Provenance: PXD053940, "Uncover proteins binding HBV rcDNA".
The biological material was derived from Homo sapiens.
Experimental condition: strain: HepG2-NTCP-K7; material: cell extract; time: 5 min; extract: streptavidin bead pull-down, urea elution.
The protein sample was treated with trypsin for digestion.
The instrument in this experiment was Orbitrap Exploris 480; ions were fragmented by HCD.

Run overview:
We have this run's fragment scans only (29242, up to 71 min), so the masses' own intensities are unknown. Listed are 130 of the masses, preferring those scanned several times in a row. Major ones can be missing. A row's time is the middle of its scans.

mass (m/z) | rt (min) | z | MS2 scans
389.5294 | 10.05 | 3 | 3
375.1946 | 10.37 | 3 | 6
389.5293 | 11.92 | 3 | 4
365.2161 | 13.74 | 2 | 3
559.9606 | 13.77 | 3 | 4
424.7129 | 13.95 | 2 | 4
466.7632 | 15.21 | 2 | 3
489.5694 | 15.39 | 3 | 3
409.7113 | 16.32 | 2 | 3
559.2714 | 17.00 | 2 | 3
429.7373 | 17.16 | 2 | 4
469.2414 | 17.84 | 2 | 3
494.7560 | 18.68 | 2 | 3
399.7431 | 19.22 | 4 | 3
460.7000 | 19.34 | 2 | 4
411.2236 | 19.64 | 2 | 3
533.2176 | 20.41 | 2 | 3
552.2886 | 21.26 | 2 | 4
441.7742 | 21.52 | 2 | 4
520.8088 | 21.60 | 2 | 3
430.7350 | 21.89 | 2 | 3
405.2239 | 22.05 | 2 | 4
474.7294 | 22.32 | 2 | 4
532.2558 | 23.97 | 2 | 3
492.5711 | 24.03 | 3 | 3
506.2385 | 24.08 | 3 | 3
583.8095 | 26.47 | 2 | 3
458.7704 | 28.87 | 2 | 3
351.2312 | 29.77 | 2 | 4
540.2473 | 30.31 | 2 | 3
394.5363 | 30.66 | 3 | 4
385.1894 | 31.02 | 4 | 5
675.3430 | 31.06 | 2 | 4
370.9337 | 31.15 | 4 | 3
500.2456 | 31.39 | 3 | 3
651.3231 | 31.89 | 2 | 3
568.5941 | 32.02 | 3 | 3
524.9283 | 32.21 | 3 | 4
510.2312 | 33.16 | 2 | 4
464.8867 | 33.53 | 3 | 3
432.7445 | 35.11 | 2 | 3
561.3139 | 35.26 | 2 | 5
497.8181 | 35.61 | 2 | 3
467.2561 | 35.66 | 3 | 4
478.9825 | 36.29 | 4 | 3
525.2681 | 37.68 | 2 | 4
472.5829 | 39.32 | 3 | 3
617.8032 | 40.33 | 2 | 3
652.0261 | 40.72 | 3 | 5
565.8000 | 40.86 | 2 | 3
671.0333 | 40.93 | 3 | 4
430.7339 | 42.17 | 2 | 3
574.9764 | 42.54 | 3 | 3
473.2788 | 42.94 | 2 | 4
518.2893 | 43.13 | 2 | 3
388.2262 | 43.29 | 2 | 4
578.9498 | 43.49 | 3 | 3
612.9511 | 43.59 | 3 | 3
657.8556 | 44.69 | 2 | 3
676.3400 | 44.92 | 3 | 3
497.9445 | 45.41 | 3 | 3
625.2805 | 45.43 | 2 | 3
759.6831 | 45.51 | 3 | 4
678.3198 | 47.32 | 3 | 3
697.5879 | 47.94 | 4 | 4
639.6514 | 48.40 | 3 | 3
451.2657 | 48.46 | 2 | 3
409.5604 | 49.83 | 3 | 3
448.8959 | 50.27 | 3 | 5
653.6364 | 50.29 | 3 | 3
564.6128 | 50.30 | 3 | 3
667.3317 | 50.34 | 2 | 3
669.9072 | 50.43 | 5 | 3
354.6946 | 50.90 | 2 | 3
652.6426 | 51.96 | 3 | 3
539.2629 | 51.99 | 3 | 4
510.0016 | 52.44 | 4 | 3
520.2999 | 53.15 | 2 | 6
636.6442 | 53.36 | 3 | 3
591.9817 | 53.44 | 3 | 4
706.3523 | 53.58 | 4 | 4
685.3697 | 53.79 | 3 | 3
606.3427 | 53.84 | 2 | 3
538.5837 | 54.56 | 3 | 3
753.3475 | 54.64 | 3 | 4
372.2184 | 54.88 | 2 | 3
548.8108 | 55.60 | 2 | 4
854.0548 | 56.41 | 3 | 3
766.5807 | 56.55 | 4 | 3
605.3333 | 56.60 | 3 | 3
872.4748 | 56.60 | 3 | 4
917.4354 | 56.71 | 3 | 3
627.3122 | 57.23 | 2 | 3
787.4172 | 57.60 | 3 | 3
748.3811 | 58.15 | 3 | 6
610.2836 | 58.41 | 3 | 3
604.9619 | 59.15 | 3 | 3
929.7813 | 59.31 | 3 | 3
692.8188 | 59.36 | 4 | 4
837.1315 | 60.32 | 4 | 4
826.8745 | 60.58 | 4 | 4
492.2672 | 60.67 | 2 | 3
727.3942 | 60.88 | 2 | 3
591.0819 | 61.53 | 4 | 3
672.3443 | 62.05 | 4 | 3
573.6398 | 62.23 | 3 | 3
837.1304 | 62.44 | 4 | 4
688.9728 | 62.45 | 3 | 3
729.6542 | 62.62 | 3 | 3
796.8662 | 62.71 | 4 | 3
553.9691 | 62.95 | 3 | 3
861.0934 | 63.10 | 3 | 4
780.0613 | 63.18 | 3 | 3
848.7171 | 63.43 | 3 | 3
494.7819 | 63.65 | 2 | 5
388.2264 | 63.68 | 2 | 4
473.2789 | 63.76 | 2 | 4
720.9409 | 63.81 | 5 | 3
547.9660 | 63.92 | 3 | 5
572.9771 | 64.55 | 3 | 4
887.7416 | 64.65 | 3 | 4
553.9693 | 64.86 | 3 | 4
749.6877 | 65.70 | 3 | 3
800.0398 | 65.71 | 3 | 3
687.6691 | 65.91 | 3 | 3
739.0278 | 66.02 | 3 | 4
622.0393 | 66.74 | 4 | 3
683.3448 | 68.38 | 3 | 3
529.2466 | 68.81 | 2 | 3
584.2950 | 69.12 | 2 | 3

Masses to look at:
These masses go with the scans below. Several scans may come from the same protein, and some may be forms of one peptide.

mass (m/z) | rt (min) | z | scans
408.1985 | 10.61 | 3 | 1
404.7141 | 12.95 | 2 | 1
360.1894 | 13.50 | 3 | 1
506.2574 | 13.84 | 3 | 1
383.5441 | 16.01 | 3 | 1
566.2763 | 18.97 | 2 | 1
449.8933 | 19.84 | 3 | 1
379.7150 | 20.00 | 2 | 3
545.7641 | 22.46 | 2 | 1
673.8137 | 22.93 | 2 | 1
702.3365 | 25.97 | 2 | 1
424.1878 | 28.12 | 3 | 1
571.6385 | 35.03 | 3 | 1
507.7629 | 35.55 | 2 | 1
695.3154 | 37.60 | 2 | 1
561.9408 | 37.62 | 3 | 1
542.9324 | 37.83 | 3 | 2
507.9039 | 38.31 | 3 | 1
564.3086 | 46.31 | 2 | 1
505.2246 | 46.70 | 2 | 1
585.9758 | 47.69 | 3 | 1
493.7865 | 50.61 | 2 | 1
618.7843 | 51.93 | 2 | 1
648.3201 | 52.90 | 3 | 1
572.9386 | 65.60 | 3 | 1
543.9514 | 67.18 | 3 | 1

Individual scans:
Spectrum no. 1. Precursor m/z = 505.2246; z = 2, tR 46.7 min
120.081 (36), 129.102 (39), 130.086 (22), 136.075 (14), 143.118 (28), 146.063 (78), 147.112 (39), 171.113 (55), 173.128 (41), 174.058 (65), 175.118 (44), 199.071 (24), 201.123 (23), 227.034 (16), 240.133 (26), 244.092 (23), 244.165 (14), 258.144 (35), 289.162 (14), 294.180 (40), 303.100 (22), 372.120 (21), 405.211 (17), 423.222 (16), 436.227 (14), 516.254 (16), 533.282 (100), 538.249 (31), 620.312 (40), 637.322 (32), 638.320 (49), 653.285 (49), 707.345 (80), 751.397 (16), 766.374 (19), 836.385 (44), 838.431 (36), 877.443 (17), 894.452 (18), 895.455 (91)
Proposed sequence: [Acetyl]-MESSPFNR
Certainty: confident, 99%
Competing matches: none in contention
From: LIM domain and actin-binding protein 1 (LIMA1, Q9UHB6)
Fragment ions:
* 120.081 = immonium F
* 146.063 = a(1)
* 174.058 = b(1)
* 175.118 = y(1)
* 289.162 = y(2)
* 303.100 = b(2)
* 372.120 = b(3)-H2O
* 436.227 = y(3)
* 516.254 = y(4)-NH3
* 533.282 = y(4)
* 620.312 = y(5)
* 707.345 = y(6)
* 836.385 = y(7)
Probable second peptide in the scan: LGSLVDEFK, charge 2, m/z 504.28; its peaks: y(1) 147.112, b(2) 171.113, b(3) 258.144, y(2) 294.180, y(3) 423.222, y(4) 538.249, y(8) 894.452

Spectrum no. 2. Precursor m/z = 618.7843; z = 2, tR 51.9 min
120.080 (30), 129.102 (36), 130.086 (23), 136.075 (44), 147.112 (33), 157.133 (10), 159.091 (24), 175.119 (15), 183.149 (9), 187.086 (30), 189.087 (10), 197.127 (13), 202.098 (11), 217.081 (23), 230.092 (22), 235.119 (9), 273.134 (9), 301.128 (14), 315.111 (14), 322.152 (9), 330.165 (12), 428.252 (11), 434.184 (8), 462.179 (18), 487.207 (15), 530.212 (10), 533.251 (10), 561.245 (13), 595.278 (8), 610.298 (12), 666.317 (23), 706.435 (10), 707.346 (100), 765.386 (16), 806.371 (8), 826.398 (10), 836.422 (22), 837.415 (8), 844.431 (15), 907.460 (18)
Proposed sequence: [Carbamyl]-WYHPGC[Carbamidomethyl]FVK
Certainty: fairly confident, 90%
Competing matches: none in contention
From: Poly [ADP-ribose] polymerase 1 (PARP1, P09874)
Fragment ions:
* 120.080 = immonium F
* 129.102 = y(1)-H2O
* 130.086 = y(1)-NH3
* 136.075 = immonium Y
* 147.112 = y(1)
* 159.091 = immonium W
* 202.098 = a(1)
* 230.092 = b(1)
* 235.119 = HP internal
* 273.134 = YH-CO internal
* 301.128 = YH internal
* 315.111 = PGC[Carbamidomethyl] internal
* 462.179 = PGC[Carbamidomethyl]F internal
* 530.212 = b(3)
* 561.245 = PGC[Carbamidomethyl]FV internal
* 610.298 = y(5)
* 707.346 = y(6)

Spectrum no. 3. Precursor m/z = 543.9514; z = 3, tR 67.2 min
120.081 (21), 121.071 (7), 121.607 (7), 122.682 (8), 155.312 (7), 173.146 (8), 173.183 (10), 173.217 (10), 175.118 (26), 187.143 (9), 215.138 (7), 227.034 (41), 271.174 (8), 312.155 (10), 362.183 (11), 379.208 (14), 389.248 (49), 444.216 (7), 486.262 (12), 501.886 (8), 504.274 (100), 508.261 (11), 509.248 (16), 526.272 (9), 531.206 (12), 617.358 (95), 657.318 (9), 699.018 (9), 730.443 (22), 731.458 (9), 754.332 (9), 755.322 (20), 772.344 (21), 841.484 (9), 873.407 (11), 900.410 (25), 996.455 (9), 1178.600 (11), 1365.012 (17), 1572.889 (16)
Proposed sequence: QLHFMDQLLDTIR
Certainty: confident, 99%
Competing matches: none in contention
From: HAUS augmin-like complex subunit 7 (HAUS7, Q99871)
Fragment ions:
* 120.081 = immonium F
* 175.118 = y(1)
* 187.143 = TI-CO internal
* 215.138 = TI internal
* 271.174 = y(2)-NH3
* 362.183 = b(3)-NH3
* 379.208 = b(3)
* 389.248 = y(3)
* 486.262 = y(4)-H2O
* 504.274 = y(4)
* 508.261 = b(4)-H2O
* 509.248 = b(4)-NH3
* 526.272 = b(4)
* 617.358 = y(5)
* 657.318 = b(5)
* 730.443 = y(6)
* 754.332 = b(6)-H2O
* 755.322 = b(6)-NH3
* 772.344 = b(6)
* 841.484 = y(7)-NH3
* 900.410 = b(7)
* 996.455 = b(8)-NH3

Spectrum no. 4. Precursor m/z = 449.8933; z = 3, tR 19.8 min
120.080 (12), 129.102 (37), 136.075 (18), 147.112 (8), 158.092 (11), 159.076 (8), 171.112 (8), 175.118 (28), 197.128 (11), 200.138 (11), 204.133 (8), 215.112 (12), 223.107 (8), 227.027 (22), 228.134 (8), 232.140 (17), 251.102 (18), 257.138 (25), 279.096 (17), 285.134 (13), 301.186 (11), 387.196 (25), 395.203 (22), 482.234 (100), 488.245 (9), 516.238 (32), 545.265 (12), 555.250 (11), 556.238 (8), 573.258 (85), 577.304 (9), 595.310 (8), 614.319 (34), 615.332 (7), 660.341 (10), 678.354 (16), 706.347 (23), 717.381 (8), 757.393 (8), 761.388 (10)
Proposed sequence: RTEEGPT[Dehydrated]LSYGR
Certainty: fairly confident, 85%
Competing matches: none in contention
From: Matrin-3 (MATR3, P43243)
Fragment ions:
* 136.075 = immonium Y
* 158.092 = y(1)-NH3
* 175.118 = y(1)
* 197.128 = T[Dehydrated]L internal
* 215.112 = y(2)-NH3
* 223.107 = SY-CO internal
* 232.140 = y(2)
* 251.102 = SY internal
* 387.196 = b(3)
* 395.203 = y(3)
* 482.234 = y(4)
* 488.245 = a(4)
* 516.238 = b(4)
* 545.265 = a(5)
* 555.250 = b(5)-H2O
* 556.238 = b(5)-NH3
* 573.258 = b(5)
* 577.304 = y(5)-H2O
* 595.310 = y(5)
* 660.341 = y(6)-H2O
* 678.354 = y(6)
* 757.393 = y(7)-H2O

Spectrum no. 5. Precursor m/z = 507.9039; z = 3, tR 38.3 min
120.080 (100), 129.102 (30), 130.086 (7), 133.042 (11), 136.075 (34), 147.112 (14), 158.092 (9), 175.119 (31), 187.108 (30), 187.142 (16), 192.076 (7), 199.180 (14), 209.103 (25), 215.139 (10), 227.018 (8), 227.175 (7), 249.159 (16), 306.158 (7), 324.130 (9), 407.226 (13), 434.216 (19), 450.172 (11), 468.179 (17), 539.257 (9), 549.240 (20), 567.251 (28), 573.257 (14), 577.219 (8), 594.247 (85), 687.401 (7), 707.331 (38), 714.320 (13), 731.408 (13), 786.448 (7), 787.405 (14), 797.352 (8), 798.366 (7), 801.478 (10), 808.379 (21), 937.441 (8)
Proposed sequence: AHDGSVFTLC[Carbamidomethyl]QMR
Certainty: confident, 99%
Competing matches: none in contention
From: Echinoderm microtubule-associated protein-like 4 (EML4, Q9HC35)
Fragment ions:
* 120.080 = immonium F
* 133.042 = immonium C(cam)
* 158.092 = y(1)-NH3
* 175.119 = y(1)
* 187.108 = SV internal
* 187.142 = TL-CO internal
* 209.103 = b(2)
* 215.139 = TL internal
* 306.158 = y(2)
* 324.130 = b(3)
* 434.216 = y(3)
* 450.172 = b(5)-H2O
* 468.179 = b(5)
* 539.257 = a(6)
* 549.240 = b(6)-H2O
* 567.251 = b(6)
* 577.219 = y(4)-NH3
* 594.247 = y(4)
* 707.331 = y(5)
* 714.320 = b(7)
* 797.352 = b(8)-H2O
* 808.379 = y(6)
* 937.441 = y(7)-H2O

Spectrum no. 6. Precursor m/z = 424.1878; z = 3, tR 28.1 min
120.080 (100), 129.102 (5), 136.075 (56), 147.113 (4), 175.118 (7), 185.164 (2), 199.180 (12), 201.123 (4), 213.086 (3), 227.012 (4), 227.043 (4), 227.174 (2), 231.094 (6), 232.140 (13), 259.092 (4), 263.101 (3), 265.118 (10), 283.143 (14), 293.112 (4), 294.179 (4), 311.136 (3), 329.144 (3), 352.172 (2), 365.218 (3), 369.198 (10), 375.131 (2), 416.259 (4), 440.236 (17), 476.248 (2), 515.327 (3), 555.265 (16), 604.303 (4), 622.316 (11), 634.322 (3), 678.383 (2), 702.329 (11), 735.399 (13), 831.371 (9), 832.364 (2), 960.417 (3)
Proposed sequence: FYEEFDAHGR
Certainty: confident, 99%
Competing matches: none in contention
From: General transcription and DNA repair factor IIH helicase subunit XPD (ERCC2, P18074)
Fragment ions:
* 120.080 = immonium F
* 136.075 = immonium Y
* 175.118 = y(1)
* 232.140 = y(2)
* 259.092 = EE internal
* 263.101 = FD internal
* 265.118 = YE-CO internal
* 283.143 = a(2)
* 293.112 = YE internal
* 311.136 = b(2)
* 352.172 = y(3)-NH3
* 369.198 = y(3)
* 440.236 = y(4)
* 555.265 = y(5)
* 702.329 = y(6)
* 831.371 = y(7)
* 960.417 = y(8)

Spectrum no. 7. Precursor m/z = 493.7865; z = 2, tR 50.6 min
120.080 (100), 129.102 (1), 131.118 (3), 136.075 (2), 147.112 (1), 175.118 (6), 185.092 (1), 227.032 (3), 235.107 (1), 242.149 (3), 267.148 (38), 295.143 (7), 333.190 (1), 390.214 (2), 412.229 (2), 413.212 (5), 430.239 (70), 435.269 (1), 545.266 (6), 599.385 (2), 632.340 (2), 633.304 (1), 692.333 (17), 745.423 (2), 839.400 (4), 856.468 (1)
Proposed sequence: IQILEGWK
Certainty: fairly confident, 90%
Competing matches: none in contention
From: NAD(P)H dehydrogenase [quinone] 1 (NQO1, P15559)
Fragment ions:
* 129.102 = y(1)-H2O
* 147.112 = y(1)
* 242.149 = b(2)
* 333.190 = y(2)
* 390.214 = y(3)
* 632.340 = y(5)
* 745.423 = y(6)

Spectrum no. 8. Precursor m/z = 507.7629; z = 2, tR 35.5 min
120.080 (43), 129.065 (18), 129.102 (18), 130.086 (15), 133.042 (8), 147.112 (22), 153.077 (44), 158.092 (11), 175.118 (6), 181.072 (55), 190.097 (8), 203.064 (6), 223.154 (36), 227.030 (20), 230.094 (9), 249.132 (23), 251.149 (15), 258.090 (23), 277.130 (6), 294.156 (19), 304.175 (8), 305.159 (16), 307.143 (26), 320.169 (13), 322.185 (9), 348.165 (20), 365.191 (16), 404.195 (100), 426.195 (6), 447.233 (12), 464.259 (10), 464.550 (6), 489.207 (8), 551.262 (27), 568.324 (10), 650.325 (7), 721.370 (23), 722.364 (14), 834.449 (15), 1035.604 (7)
Proposed sequence: HVQWLM[Oxidation]GK
Certainty: fairly confident, 90%
Competing matches: none in contention
From: Tubulin epsilon and delta complex protein 1 (TEDC1, Q86SX3)
Fragment ions:
* 129.102 = y(1)-H2O
* 130.086 = y(1)-NH3
* 147.112 = y(1)
* 348.165 = b(3)-NH3
* 365.191 = b(3)
* 426.195 = b(7)-NH3²⁺
* 447.233 = y(4)-NH3
* 464.259 = y(4)
* 551.262 = b(4)
* 650.325 = y(5)

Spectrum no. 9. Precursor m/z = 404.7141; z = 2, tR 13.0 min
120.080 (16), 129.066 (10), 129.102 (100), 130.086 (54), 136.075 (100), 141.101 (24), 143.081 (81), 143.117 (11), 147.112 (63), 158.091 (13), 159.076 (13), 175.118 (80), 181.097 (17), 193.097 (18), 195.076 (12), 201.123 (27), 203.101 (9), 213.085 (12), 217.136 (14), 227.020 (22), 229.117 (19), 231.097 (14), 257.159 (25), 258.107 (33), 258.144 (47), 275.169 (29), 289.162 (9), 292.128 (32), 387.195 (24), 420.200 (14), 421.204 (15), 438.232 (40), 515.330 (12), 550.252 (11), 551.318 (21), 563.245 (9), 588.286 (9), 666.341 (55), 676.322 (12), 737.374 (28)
Proposed sequence: ADALYQK
Certainty: leaning, 70%
Competing matches: AADLYQK - doubtful, 25%
The order of two neighbouring residues is in doubt.
From: Nitric oxide-associated protein 1 (NOA1, Q8NC60), if the peptide is right
Fragment ions under the best match:
* 129.102 = y(1)-H2O
* 130.086 = y(1)-NH3
* 136.075 = immonium Y
* 147.112 = y(1)
* 159.076 = a(2)
* 257.159 = y(2)-H2O
* 258.107 = b(3)
* 258.144 = y(2)-NH3
* 275.169 = y(2)
* 421.204 = y(3)-NH3
* 438.232 = y(3)
* 551.318 = y(4)
* 737.374 = y(6)

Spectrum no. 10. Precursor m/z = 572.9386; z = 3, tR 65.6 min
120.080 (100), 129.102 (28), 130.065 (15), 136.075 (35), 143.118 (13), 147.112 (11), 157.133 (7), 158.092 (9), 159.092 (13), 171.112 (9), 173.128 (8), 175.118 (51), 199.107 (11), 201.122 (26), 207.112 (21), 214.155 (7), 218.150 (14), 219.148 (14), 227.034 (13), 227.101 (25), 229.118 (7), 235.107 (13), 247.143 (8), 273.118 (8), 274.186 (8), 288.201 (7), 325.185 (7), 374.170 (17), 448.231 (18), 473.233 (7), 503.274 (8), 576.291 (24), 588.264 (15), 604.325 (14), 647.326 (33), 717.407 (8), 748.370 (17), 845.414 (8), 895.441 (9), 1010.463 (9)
Proposed sequence: FSPEFVDFTAQC[Carbamidomethyl]LR
Certainty: confident, 99%
Competing matches: none in contention
From: Dual specificity mitogen-activated protein kinase kinase 3 (MAP2K3, P46734)
Fragment ions:
* 120.080 = immonium F
* 158.092 = y(1)-NH3
* 175.118 = y(1)
* 199.107 = PE-CO internal
* 207.112 = a(2)
* 219.148 = FV-CO internal
* 227.101 = PE internal
* 235.107 = b(2)
* 247.143 = FV internal
* 288.201 = y(2)
* 374.170 = PEF internal
* 448.231 = y(3)
* 576.291 = y(4)
* 588.264 = PEFVD internal
* 647.326 = y(5)
* 748.370 = y(6)
* 895.441 = y(7)
* 1010.463 = y(8)

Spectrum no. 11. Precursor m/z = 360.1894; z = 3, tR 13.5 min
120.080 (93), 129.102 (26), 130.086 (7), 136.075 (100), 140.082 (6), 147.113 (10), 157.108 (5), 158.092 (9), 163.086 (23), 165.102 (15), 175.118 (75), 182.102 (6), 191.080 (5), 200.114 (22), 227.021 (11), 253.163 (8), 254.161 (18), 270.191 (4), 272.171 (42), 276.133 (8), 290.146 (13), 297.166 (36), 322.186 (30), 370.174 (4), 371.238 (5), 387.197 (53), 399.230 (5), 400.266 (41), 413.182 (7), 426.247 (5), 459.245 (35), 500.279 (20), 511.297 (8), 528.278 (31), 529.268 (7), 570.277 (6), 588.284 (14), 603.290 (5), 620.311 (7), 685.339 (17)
Proposed sequence: [Carbamyl]-RPPPEHFR
Certainty: leaning, 70%
Competing matches: none in contention
From: RNA-binding protein 12B (RBM12B, Q8IXT5), if the peptide is right
Fragment ions:
* 120.080 = immonium F
* 140.082 = b(2)-H2O²⁺
* 157.108 = y(1)-H2O
* 158.092 = y(1)-NH3
* 175.118 = y(1)
* 200.114 = b(1)
* 297.166 = b(2)
* 322.186 = y(2)
* 459.245 = y(3)
* 570.277 = y(4)-H2O
* 588.284 = y(4)
* 603.290 = b(5)-NH3
* 620.311 = b(5)
* 685.339 = y(5)

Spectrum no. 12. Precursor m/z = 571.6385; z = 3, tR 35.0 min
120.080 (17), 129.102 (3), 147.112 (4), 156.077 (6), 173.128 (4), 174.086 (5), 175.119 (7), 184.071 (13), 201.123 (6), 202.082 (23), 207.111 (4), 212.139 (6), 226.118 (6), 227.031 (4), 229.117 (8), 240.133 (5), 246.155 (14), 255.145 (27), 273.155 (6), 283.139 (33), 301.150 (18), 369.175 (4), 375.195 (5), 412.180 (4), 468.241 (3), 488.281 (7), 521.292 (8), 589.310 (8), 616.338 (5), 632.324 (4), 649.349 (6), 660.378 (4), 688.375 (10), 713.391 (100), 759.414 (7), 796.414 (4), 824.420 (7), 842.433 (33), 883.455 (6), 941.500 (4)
Proposed sequence: SRPFTVAASFQSTSVK
Certainty: confident, 99%
Competing matches: none in contention
From: LIM domain and actin-binding protein 1 (LIMA1, Q9UHB6)
Fragment ions:
* 120.080 = immonium F
* 129.102 = y(1)-H2O
* 147.112 = y(1)
* 521.292 = y(5)
* 589.310 = b(5)
* 632.324 = y(6)-NH3
* 649.349 = y(6)
* 660.378 = a(6)
* 688.375 = b(6)
* 759.414 = b(7)
* 796.414 = y(7)
* 883.455 = y(8)

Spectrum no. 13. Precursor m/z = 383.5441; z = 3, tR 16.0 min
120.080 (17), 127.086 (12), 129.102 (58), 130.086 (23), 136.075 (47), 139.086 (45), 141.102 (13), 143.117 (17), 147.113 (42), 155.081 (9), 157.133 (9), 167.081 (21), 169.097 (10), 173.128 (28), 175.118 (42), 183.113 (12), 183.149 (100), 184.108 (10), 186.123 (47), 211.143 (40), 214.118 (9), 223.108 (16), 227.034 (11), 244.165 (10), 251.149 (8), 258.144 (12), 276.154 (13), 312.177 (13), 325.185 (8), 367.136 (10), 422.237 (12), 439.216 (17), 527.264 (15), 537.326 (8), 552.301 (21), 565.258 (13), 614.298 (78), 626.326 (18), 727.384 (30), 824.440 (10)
Proposed sequence: [Carbamidomethyl]-GPLPLSSQHR
Certainty: leaning, 65%
Competing matches: none in contention
From: Matrin-3 (MATR3, P43243), if the peptide is right
Fragment ions:
* 175.118 = y(1)
* 184.108 = a(2)
* 312.177 = y(2)
* 325.185 = b(3)
* 422.237 = b(4)
* 527.264 = y(4)
* 614.298 = y(5)
* 727.384 = y(6)
* 824.440 = y(7)

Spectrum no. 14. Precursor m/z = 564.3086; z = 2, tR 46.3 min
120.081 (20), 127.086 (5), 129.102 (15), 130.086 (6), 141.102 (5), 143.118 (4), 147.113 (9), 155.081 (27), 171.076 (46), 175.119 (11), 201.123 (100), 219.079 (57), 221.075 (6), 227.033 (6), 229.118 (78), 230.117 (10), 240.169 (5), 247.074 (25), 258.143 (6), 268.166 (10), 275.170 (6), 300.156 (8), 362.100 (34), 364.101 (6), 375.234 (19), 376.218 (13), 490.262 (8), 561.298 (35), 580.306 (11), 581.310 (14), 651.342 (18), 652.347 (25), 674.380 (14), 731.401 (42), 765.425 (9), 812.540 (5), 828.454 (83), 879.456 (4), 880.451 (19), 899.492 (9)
Proposed sequence: DLAPGIADSLR
Certainty: confident, 99%
Competing matches: none in contention
From: DNA-directed RNA polymerase I subunit RPA2 (POLR1B, Q9H9Y6)
Fragment ions:
* 127.086 = PG-CO internal
* 155.081 = PG internal
* 175.119 = y(1)
* 201.123 = a(2)
* 229.118 = b(2)
* 268.166 = PGI internal
* 300.156 = b(3)
* 375.234 = y(3)
* 490.262 = y(4)
* 561.298 = y(5)
* 674.380 = y(6)
* 731.401 = y(7)
* 828.454 = y(8)
* 899.492 = y(9)
Probable second peptide in the scan: DMDIAGFTQK, charge 2, m/z 563.27; its peaks: y(1) 147.113, b(2) 247.074, y(2) 275.170, b(3) 362.100, y(3) 376.218, y(5) 580.306, y(6) 651.342, y(8) 879.456

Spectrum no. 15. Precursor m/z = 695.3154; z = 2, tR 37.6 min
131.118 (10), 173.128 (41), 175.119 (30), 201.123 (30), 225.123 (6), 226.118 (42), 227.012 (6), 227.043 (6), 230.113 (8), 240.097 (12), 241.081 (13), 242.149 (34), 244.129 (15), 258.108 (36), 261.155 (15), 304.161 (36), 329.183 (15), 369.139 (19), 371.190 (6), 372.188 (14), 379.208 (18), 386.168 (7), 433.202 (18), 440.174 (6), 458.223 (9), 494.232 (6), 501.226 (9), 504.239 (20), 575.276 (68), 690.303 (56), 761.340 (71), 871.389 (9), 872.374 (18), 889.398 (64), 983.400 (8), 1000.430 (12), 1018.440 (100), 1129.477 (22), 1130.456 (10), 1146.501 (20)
Proposed sequence: [Carbamyl]-SLQEQADAAEER
Certainty: fairly confident, 90%
Competing matches: none in contention
From: Isoform 5 of Tropomyosin alpha-1 chain (TPM1, P09493-5)
Fragment ions:
* 175.119 = y(1)
* 226.118 = b(2)-H2O
* 230.113 = QE-CO internal
* 240.097 = QE-H2O internal
* 242.149 = LQ internal
* 244.129 = b(2)
* 258.108 = QE internal
* 304.161 = y(2)
* 371.190 = LQE internal
* 372.188 = b(3)
* 386.168 = QEQ internal
* 433.202 = y(3)
* 501.226 = b(4)
* 504.239 = y(4)
* 575.276 = y(5)
* 690.303 = y(6)
* 761.340 = y(7)
* 871.389 = y(8)-H2O
* 872.374 = y(8)-NH3
* 889.398 = y(8)
* 1000.430 = y(9)-H2O
* 1018.440 = y(9)
* 1129.477 = y(10)-NH3
* 1146.501 = y(10)

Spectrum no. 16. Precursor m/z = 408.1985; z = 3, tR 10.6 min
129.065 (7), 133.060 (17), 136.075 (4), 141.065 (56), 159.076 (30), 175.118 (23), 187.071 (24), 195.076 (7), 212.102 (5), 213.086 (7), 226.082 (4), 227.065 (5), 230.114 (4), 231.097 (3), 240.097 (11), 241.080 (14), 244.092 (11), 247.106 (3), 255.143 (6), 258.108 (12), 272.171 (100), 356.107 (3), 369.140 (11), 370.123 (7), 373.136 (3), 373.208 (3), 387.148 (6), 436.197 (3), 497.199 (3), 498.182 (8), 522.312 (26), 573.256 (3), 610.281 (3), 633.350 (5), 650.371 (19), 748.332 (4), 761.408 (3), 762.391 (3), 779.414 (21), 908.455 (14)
Proposed sequence: ADQEEQIHPR
Certainty: confident, 99%
Competing matches: none in contention
From: LIM domain and actin-binding protein 1 (LIMA1, Q9UHB6)
Fragment ions:
* 159.076 = a(2)
* 175.118 = y(1)
* 187.071 = b(2)
* 230.114 = QE-CO internal
* 240.097 = QE-H2O internal
* 244.092 = DQ internal
* 255.143 = y(2)-NH3
* 258.108 = QE internal
* 272.171 = y(2)
* 369.140 = QEE-H2O internal
* 373.136 = DQE internal
* 387.148 = QEE internal
* 522.312 = y(4)
* 633.350 = y(5)-NH3
* 650.371 = y(5)
* 761.408 = y(6)-H2O
* 762.391 = y(6)-NH3
* 779.414 = y(6)
* 908.455 = y(7)

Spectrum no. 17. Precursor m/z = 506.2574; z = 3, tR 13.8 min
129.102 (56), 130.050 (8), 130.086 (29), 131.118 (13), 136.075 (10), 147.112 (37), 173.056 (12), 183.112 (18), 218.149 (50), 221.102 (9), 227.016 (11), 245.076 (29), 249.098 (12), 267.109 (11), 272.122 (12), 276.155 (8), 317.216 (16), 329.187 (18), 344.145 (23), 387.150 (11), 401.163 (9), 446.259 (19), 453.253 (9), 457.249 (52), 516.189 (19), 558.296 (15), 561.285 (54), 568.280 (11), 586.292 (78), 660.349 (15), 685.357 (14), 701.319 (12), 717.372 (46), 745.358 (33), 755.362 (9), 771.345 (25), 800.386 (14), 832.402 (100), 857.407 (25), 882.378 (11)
Proposed sequence: RKGDEVDGVDEVAK
Certainty: confident, 99%
Competing matches: none in contention
From: Poly [ADP-ribose] polymerase 1 (PARP1, P09874)
Fragment ions:
* 129.102 = y(1)-H2O
* 130.086 = y(1)-NH3
* 147.112 = y(1)
* 173.056 = GD internal
* 218.149 = y(2)
* 245.076 = DE internal
* 272.122 = VDG internal
* 317.216 = y(3)
* 344.145 = DEV internal
* 387.150 = DGVD internal
* 401.163 = GDEV internal
* 446.259 = y(4)
* 457.249 = b(4)
* 558.296 = a(5)
* 561.285 = y(5)
* 568.280 = b(5)-H2O
* 586.292 = b(5)
* 660.349 = y(6)
* 685.357 = b(6)
* 717.372 = y(7)
* 800.386 = b(7)
* 832.402 = y(8)
* 857.407 = b(8)

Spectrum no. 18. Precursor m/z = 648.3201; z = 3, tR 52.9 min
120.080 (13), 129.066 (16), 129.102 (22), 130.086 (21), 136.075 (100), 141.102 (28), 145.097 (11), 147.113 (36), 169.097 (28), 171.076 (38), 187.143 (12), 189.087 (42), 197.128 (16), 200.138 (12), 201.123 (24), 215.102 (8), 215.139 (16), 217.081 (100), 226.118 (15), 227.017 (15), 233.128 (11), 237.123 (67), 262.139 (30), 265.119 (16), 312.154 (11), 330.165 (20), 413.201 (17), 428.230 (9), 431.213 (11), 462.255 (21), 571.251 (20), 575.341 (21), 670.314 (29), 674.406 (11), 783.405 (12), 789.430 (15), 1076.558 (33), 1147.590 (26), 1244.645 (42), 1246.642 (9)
Proposed sequence: unidentified

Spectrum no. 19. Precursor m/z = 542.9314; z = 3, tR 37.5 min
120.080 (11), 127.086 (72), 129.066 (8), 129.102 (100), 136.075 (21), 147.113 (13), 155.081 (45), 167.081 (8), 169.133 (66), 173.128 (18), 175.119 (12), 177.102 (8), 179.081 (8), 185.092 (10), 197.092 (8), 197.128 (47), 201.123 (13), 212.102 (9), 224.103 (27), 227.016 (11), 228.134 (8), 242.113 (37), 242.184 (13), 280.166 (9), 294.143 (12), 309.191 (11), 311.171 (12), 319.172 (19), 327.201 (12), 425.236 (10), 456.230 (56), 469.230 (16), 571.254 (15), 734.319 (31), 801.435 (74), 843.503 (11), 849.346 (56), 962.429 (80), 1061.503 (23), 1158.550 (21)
Proposed sequence: GPSLNPVLDYDHGSR
Certainty: confident, 99%
Competing matches: none in contention
From: Matrin-3 (MATR3, P43243)
Fragment ions:
* 127.086 = a(2)
* 136.075 = immonium Y
* 155.081 = b(2)
* 167.081 = PS-H2O internal
* 169.133 = PV-CO internal
* 173.128 = SL-CO internal
* 175.119 = y(1)
* 185.092 = PS internal
* 197.128 = PV internal
* 201.123 = SL internal
* 212.102 = NP internal
* 224.103 = b(3)-H2O
* 228.134 = LN internal
* 242.113 = b(3)
* 311.171 = NPV internal
* 319.172 = y(3)
* 425.236 = PVLD internal
* 456.230 = y(4)
* 571.254 = y(5)
* 734.319 = y(6)
* 849.346 = y(7)
* 962.429 = y(8)
* 1061.503 = y(9)
* 1158.550 = y(10)

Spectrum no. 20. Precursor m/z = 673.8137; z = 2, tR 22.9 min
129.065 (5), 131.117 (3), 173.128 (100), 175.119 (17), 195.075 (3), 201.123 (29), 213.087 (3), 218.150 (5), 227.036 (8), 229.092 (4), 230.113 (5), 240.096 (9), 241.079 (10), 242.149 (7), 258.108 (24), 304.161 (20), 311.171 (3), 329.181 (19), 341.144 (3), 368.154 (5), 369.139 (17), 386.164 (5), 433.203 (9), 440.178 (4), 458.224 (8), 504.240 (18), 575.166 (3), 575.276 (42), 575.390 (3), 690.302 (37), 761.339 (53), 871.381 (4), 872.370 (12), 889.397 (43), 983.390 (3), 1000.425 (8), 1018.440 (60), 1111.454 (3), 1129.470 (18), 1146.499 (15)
Compared with scan 15, this peptide measures about 43.00 Da lighter. Shared peaks include that scan's y(3), y(4), y(5), y(6), y(7), y(8), y(9) and y(10). Moved by the same mass: that scan's b(2) to 201.123, b(3) to 329.181, b(4) to 458.224.
Proposed sequence: SLQEQADAAEER
Certainty: confident, 99%
Competing matches: none in contention
From: Isoform 5 of Tropomyosin alpha-1 chain (TPM1, P09493-5)
Fragment ions:
* 173.128 = a(2)
* 175.119 = y(1)
* 201.123 = b(2)
* 230.113 = QE-CO internal
* 240.096 = QE-H2O internal
* 242.149 = LQ internal
* 258.108 = QE internal
* 304.161 = y(2)
* 311.171 = b(3)-H2O
* 329.181 = b(3)
* 368.154 = QEQ-H2O internal
* 386.164 = QEQ internal
* 433.203 = y(3)
* 458.224 = b(4)
* 504.240 = y(4)
* 575.276 = y(5)
* 690.302 = y(6)
* 761.339 = y(7)
* 871.381 = y(8)-H2O
* 872.370 = y(8)-NH3
* 889.397 = y(8)
* 1000.425 = y(9)-H2O
* 1018.440 = y(9)
* 1129.470 = y(10)-NH3
* 1146.499 = y(10)

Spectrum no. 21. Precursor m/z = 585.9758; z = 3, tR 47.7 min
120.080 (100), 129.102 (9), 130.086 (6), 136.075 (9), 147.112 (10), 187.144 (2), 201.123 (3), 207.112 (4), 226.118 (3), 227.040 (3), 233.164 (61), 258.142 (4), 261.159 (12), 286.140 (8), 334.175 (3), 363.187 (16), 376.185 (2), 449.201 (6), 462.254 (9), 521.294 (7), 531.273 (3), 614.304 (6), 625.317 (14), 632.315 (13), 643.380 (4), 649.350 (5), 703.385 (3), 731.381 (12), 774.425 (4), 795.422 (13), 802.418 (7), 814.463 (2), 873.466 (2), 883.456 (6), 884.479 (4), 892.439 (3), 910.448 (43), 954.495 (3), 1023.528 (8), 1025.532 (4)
Compared with scan 12, the neutral mass is about 43.01 Da heavier. Recurring here: that scan's y(1), y(5), y(6) and y(8). Moved by the same mass: that scan's b(5) to 632.315, b(6) to 731.381, b(7) to 802.418.
Proposed sequence: [Carbamyl]-SRPFTVAASFQSTSVK
Certainty: leaning, 75%
Competing matches: none in contention
From: LIM domain and actin-binding protein 1 (LIMA1, Q9UHB6), if the peptide is right
Fragment ions:
* 120.080 = immonium F
* 129.102 = y(1)-H2O
* 130.086 = y(1)-NH3
* 147.112 = y(1)
* 201.123 = TV internal
* 521.294 = y(5)
* 531.273 = b(4)
* 614.304 = b(5)-H2O
* 632.315 = b(5)
* 649.350 = y(6)
* 731.381 = b(6)
* 774.425 = a(7)
* 802.418 = b(7)
* 873.466 = b(8)
* 883.456 = y(8)
* 954.495 = y(9)
* 1025.532 = y(10)

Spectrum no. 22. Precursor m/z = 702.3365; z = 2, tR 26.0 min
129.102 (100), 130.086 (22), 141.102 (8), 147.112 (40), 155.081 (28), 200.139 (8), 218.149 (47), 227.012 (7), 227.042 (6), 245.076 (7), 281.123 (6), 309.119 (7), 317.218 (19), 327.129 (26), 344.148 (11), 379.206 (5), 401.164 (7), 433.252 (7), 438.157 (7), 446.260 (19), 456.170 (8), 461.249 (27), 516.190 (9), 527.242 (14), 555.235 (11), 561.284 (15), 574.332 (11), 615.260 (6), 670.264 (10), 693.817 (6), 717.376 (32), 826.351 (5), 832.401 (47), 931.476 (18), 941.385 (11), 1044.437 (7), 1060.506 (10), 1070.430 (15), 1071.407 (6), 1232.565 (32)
Relative to scan 17, this peptide measures about 113.09 Da lighter. Recurring here: scan 17's y(1), y(2), y(3), y(4), y(5), y(7) and y(8).
Proposed sequence: [Carbamyl]-KGDEVDGVDEVAK
Certainty: fairly confident, 90%
Competing matches: none in contention
From: Poly [ADP-ribose] polymerase 1 (PARP1, P09874)
Fragment ions:
* 129.102 = y(1)-H2O
* 130.086 = y(1)-NH3
* 147.112 = y(1)
* 200.139 = y(2)-H2O
* 218.149 = y(2)
* 245.076 = DE internal
* 317.218 = y(3)
* 327.129 = b(3)-NH3
* 344.148 = b(6)²⁺
* 401.164 = GDEV internal
* 446.260 = y(4)
* 456.170 = b(4)-NH3
* 555.235 = b(5)-NH3
* 561.284 = y(5)
* 670.264 = b(6)-NH3
* 693.817 = parent-NH3²⁺
* 717.376 = y(7)
* 826.351 = b(8)-NH3
* 832.401 = y(8)
* 931.476 = y(9)
* 941.385 = b(9)-NH3
* 1060.506 = y(10)
* 1070.430 = b(10)-NH3
* 1232.565 = y(12)

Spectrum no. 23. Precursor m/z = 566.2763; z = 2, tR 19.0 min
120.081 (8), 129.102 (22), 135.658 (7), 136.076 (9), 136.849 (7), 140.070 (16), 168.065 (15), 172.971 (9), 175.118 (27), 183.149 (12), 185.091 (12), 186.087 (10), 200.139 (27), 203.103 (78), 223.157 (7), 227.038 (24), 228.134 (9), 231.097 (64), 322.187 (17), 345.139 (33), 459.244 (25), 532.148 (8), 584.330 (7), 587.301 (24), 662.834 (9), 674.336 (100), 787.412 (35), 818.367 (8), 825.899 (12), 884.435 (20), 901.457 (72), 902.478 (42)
Proposed sequence: TENLSQHFR
Certainty: fairly confident, 90%
Competing matches: none in contention
From: LIM domain and actin-binding protein 1 (LIMA1, Q9UHB6)
Fragment ions:
* 120.081 = immonium F
* 175.118 = y(1)
* 200.139 = NL-CO internal
* 203.103 = a(2)
* 228.134 = NL internal
* 231.097 = b(2)
* 322.187 = y(2)
* 345.139 = b(3)
* 459.244 = y(3)
* 587.301 = y(4)
* 674.336 = y(5)
* 787.412 = y(6)
* 884.435 = y(7)-NH3
* 901.457 = y(7)

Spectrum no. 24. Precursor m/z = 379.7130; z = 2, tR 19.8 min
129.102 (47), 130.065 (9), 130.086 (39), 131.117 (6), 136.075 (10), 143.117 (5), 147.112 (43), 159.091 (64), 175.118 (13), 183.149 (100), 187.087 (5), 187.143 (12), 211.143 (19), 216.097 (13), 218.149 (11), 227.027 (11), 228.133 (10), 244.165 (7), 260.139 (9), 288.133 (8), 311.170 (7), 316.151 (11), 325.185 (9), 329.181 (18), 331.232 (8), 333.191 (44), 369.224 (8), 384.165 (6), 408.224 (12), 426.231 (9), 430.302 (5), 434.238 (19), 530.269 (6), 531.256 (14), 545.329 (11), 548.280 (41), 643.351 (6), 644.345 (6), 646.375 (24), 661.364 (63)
Proposed sequence: NLPTASR
Certainty: tentative, 50%
Competing matches: LNPTASR - doubtful, 5%
Another sequence also explains some of the peaks.
Fragment ions under the best match:
* 175.118 = y(1)
* 228.133 = b(2)
* 325.185 = b(3)
* 333.191 = y(3)
* 408.224 = b(4)-H2O
* 426.231 = b(4)
* 434.238 = y(4)

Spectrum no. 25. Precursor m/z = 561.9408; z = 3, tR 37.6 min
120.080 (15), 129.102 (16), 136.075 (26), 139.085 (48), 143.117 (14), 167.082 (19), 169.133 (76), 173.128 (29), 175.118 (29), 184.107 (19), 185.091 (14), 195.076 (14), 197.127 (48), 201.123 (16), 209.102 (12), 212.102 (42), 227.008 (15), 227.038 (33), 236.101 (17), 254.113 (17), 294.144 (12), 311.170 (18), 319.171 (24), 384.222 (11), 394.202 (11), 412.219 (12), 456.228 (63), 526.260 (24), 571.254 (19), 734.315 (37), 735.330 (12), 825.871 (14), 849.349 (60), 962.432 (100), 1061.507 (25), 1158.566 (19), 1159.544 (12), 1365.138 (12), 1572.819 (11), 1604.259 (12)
Against scan 19, the neutral mass is about 57.03 Da heavier. The peaks in common include that scan's y(3), y(4), y(5), y(6), y(7), y(8), y(9) and y(10). Moved by the same mass: that scan's b(2) to 212.102.
Proposed sequence: [Carbamidomethyl]-GPSLNPVLDYDHGSR
Certainty: leaning, 65%
Competing matches: none in contention
From: Matrin-3 (MATR3, P43243), if the peptide is right
Fragment ions:
* 136.075 = immonium Y
* 167.082 = PS-H2O internal
* 169.133 = PV-CO internal
* 173.128 = SL-CO internal
* 175.118 = y(1)
* 184.107 = a(2)
* 185.091 = PS internal
* 197.127 = PV internal
* 201.123 = SL internal
* 212.102 = b(2)
* 311.170 = NPV internal
* 319.171 = y(3)
* 384.222 = a(4)
* 394.202 = b(4)-H2O
* 412.219 = b(4)
* 456.228 = y(4)
* 526.260 = b(5)
* 571.254 = y(5)
* 734.315 = y(6)
* 849.349 = y(7)
* 962.432 = y(8)
* 1061.507 = y(9)
* 1158.566 = y(10)

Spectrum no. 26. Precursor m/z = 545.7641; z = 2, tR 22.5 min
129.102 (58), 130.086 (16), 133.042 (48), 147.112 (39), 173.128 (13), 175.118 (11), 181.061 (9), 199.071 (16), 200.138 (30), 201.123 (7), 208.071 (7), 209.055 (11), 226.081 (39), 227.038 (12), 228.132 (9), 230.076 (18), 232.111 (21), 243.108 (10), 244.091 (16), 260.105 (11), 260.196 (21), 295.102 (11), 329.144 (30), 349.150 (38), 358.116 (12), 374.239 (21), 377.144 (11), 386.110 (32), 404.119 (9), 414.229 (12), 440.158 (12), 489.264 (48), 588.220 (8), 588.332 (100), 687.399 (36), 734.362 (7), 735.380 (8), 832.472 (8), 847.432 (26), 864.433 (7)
Proposed sequence: ENC[Carbamidomethyl]VVDNIK
Certainty: confident, 99%
Competing matches: none in contention
From: DNA-directed RNA polymerase I subunit RPA2 (POLR1B, Q9H9Y6)
Fragment ions:
* 129.102 = y(1)-H2O
* 130.086 = y(1)-NH3
* 133.042 = immonium C(cam)
* 147.112 = y(1)
* 200.138 = NI-CO internal
* 226.081 = b(2)-H2O
* 228.132 = NI internal
* 230.076 = DN internal
* 232.111 = C[Carbamidomethyl]V-CO internal
* 244.091 = b(2)
* 260.105 = C[Carbamidomethyl]V internal
* 260.196 = y(2)
* 329.144 = VDN internal
* 374.239 = y(3)
* 386.110 = b(3)-H2O
* 404.119 = b(3)
* 489.264 = y(4)
* 588.332 = y(5)
* 687.399 = y(6)
* 847.432 = y(7)

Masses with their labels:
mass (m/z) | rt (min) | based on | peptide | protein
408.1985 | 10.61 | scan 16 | ADQEEQIHPR | LIMA1
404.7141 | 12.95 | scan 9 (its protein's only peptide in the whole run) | ADALYQK (uncertain) | NOA1, if the peptide is right (rests on one peptide)
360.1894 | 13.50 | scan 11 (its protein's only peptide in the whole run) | [Carbamyl]-RPPPEHFR (uncertain) | RBM12B, if the peptide is right (rests on one peptide)
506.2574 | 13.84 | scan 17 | RKGDEVDGVDEVAK | PARP1
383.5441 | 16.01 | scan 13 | [Carbamidomethyl]-GPLPLSSQHR (uncertain) | MATR3, if the peptide is right
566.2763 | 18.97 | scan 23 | TENLSQHFR | LIMA1
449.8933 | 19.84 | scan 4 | RTEEGPT[Dehydrated]LSYGR | MATR3
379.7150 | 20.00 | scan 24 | NLPTASR (uncertain) | -
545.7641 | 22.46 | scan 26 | ENC[Carbamidomethyl]VVDNIK | POLR1B
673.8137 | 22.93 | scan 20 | SLQEQADAAEER | TPM1
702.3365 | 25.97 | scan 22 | [Carbamyl]-KGDEVDGVDEVAK | PARP1
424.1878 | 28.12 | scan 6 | FYEEFDAHGR | ERCC2
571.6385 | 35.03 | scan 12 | SRPFTVAASFQSTSVK | LIMA1
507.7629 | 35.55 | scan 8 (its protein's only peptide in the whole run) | HVQWLM[Oxidation]GK | TEDC1 (rests on one peptide)
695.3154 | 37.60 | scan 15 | [Carbamyl]-SLQEQADAAEER | TPM1
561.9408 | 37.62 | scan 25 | [Carbamidomethyl]-GPSLNPVLDYDHGSR (uncertain) | MATR3, if the peptide is right
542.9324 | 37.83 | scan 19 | GPSLNPVLDYDHGSR | MATR3
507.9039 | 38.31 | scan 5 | AHDGSVFTLC[Carbamidomethyl]QMR | EML4
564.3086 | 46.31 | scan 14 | DLAPGIADSLR | POLR1B
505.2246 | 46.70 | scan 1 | [Acetyl]-MESSPFNR | LIMA1
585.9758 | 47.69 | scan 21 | [Carbamyl]-SRPFTVAASFQSTSVK (uncertain) | LIMA1, if the peptide is right
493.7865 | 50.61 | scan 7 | IQILEGWK | NQO1
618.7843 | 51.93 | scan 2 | [Carbamyl]-WYHPGC[Carbamidomethyl]FVK | PARP1
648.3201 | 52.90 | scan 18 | no label | -
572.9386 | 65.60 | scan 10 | FSPEFVDFTAQC[Carbamidomethyl]LR | MAP2K3
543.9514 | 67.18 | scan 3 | QLHFMDQLLDTIR | HAUS7

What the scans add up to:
- Scans 1, 12, 16 and 23: 4 peptides of LIM domain and actin-binding protein 1 (LIMA1, Q9UHB6). These scans cover residues 1-8, 57-65, 118-127 and 588-603 of its 759 residues. Scan 21 may belong here too.
- Scans 2, 17 and 22: 3 peptides of Poly [ADP-ribose] polymerase 1 (PARP1, P09874). These scans cover residues 157-165 and 208-221 of its 1014 residues.
- Scans 4 and 19: 2 peptides of Matrin-3 (MATR3, P43243). These scans cover residues 149-160 and 193-207 of its 847 residues. Scans 13 and 25 may belong here too.
- Scans 14 and 26: 2 peptides of DNA-directed RNA polymerase I subunit RPA2 (POLR1B, Q9H9Y6). These scans cover residues 569-579 and 845-853 of its 1135 residues.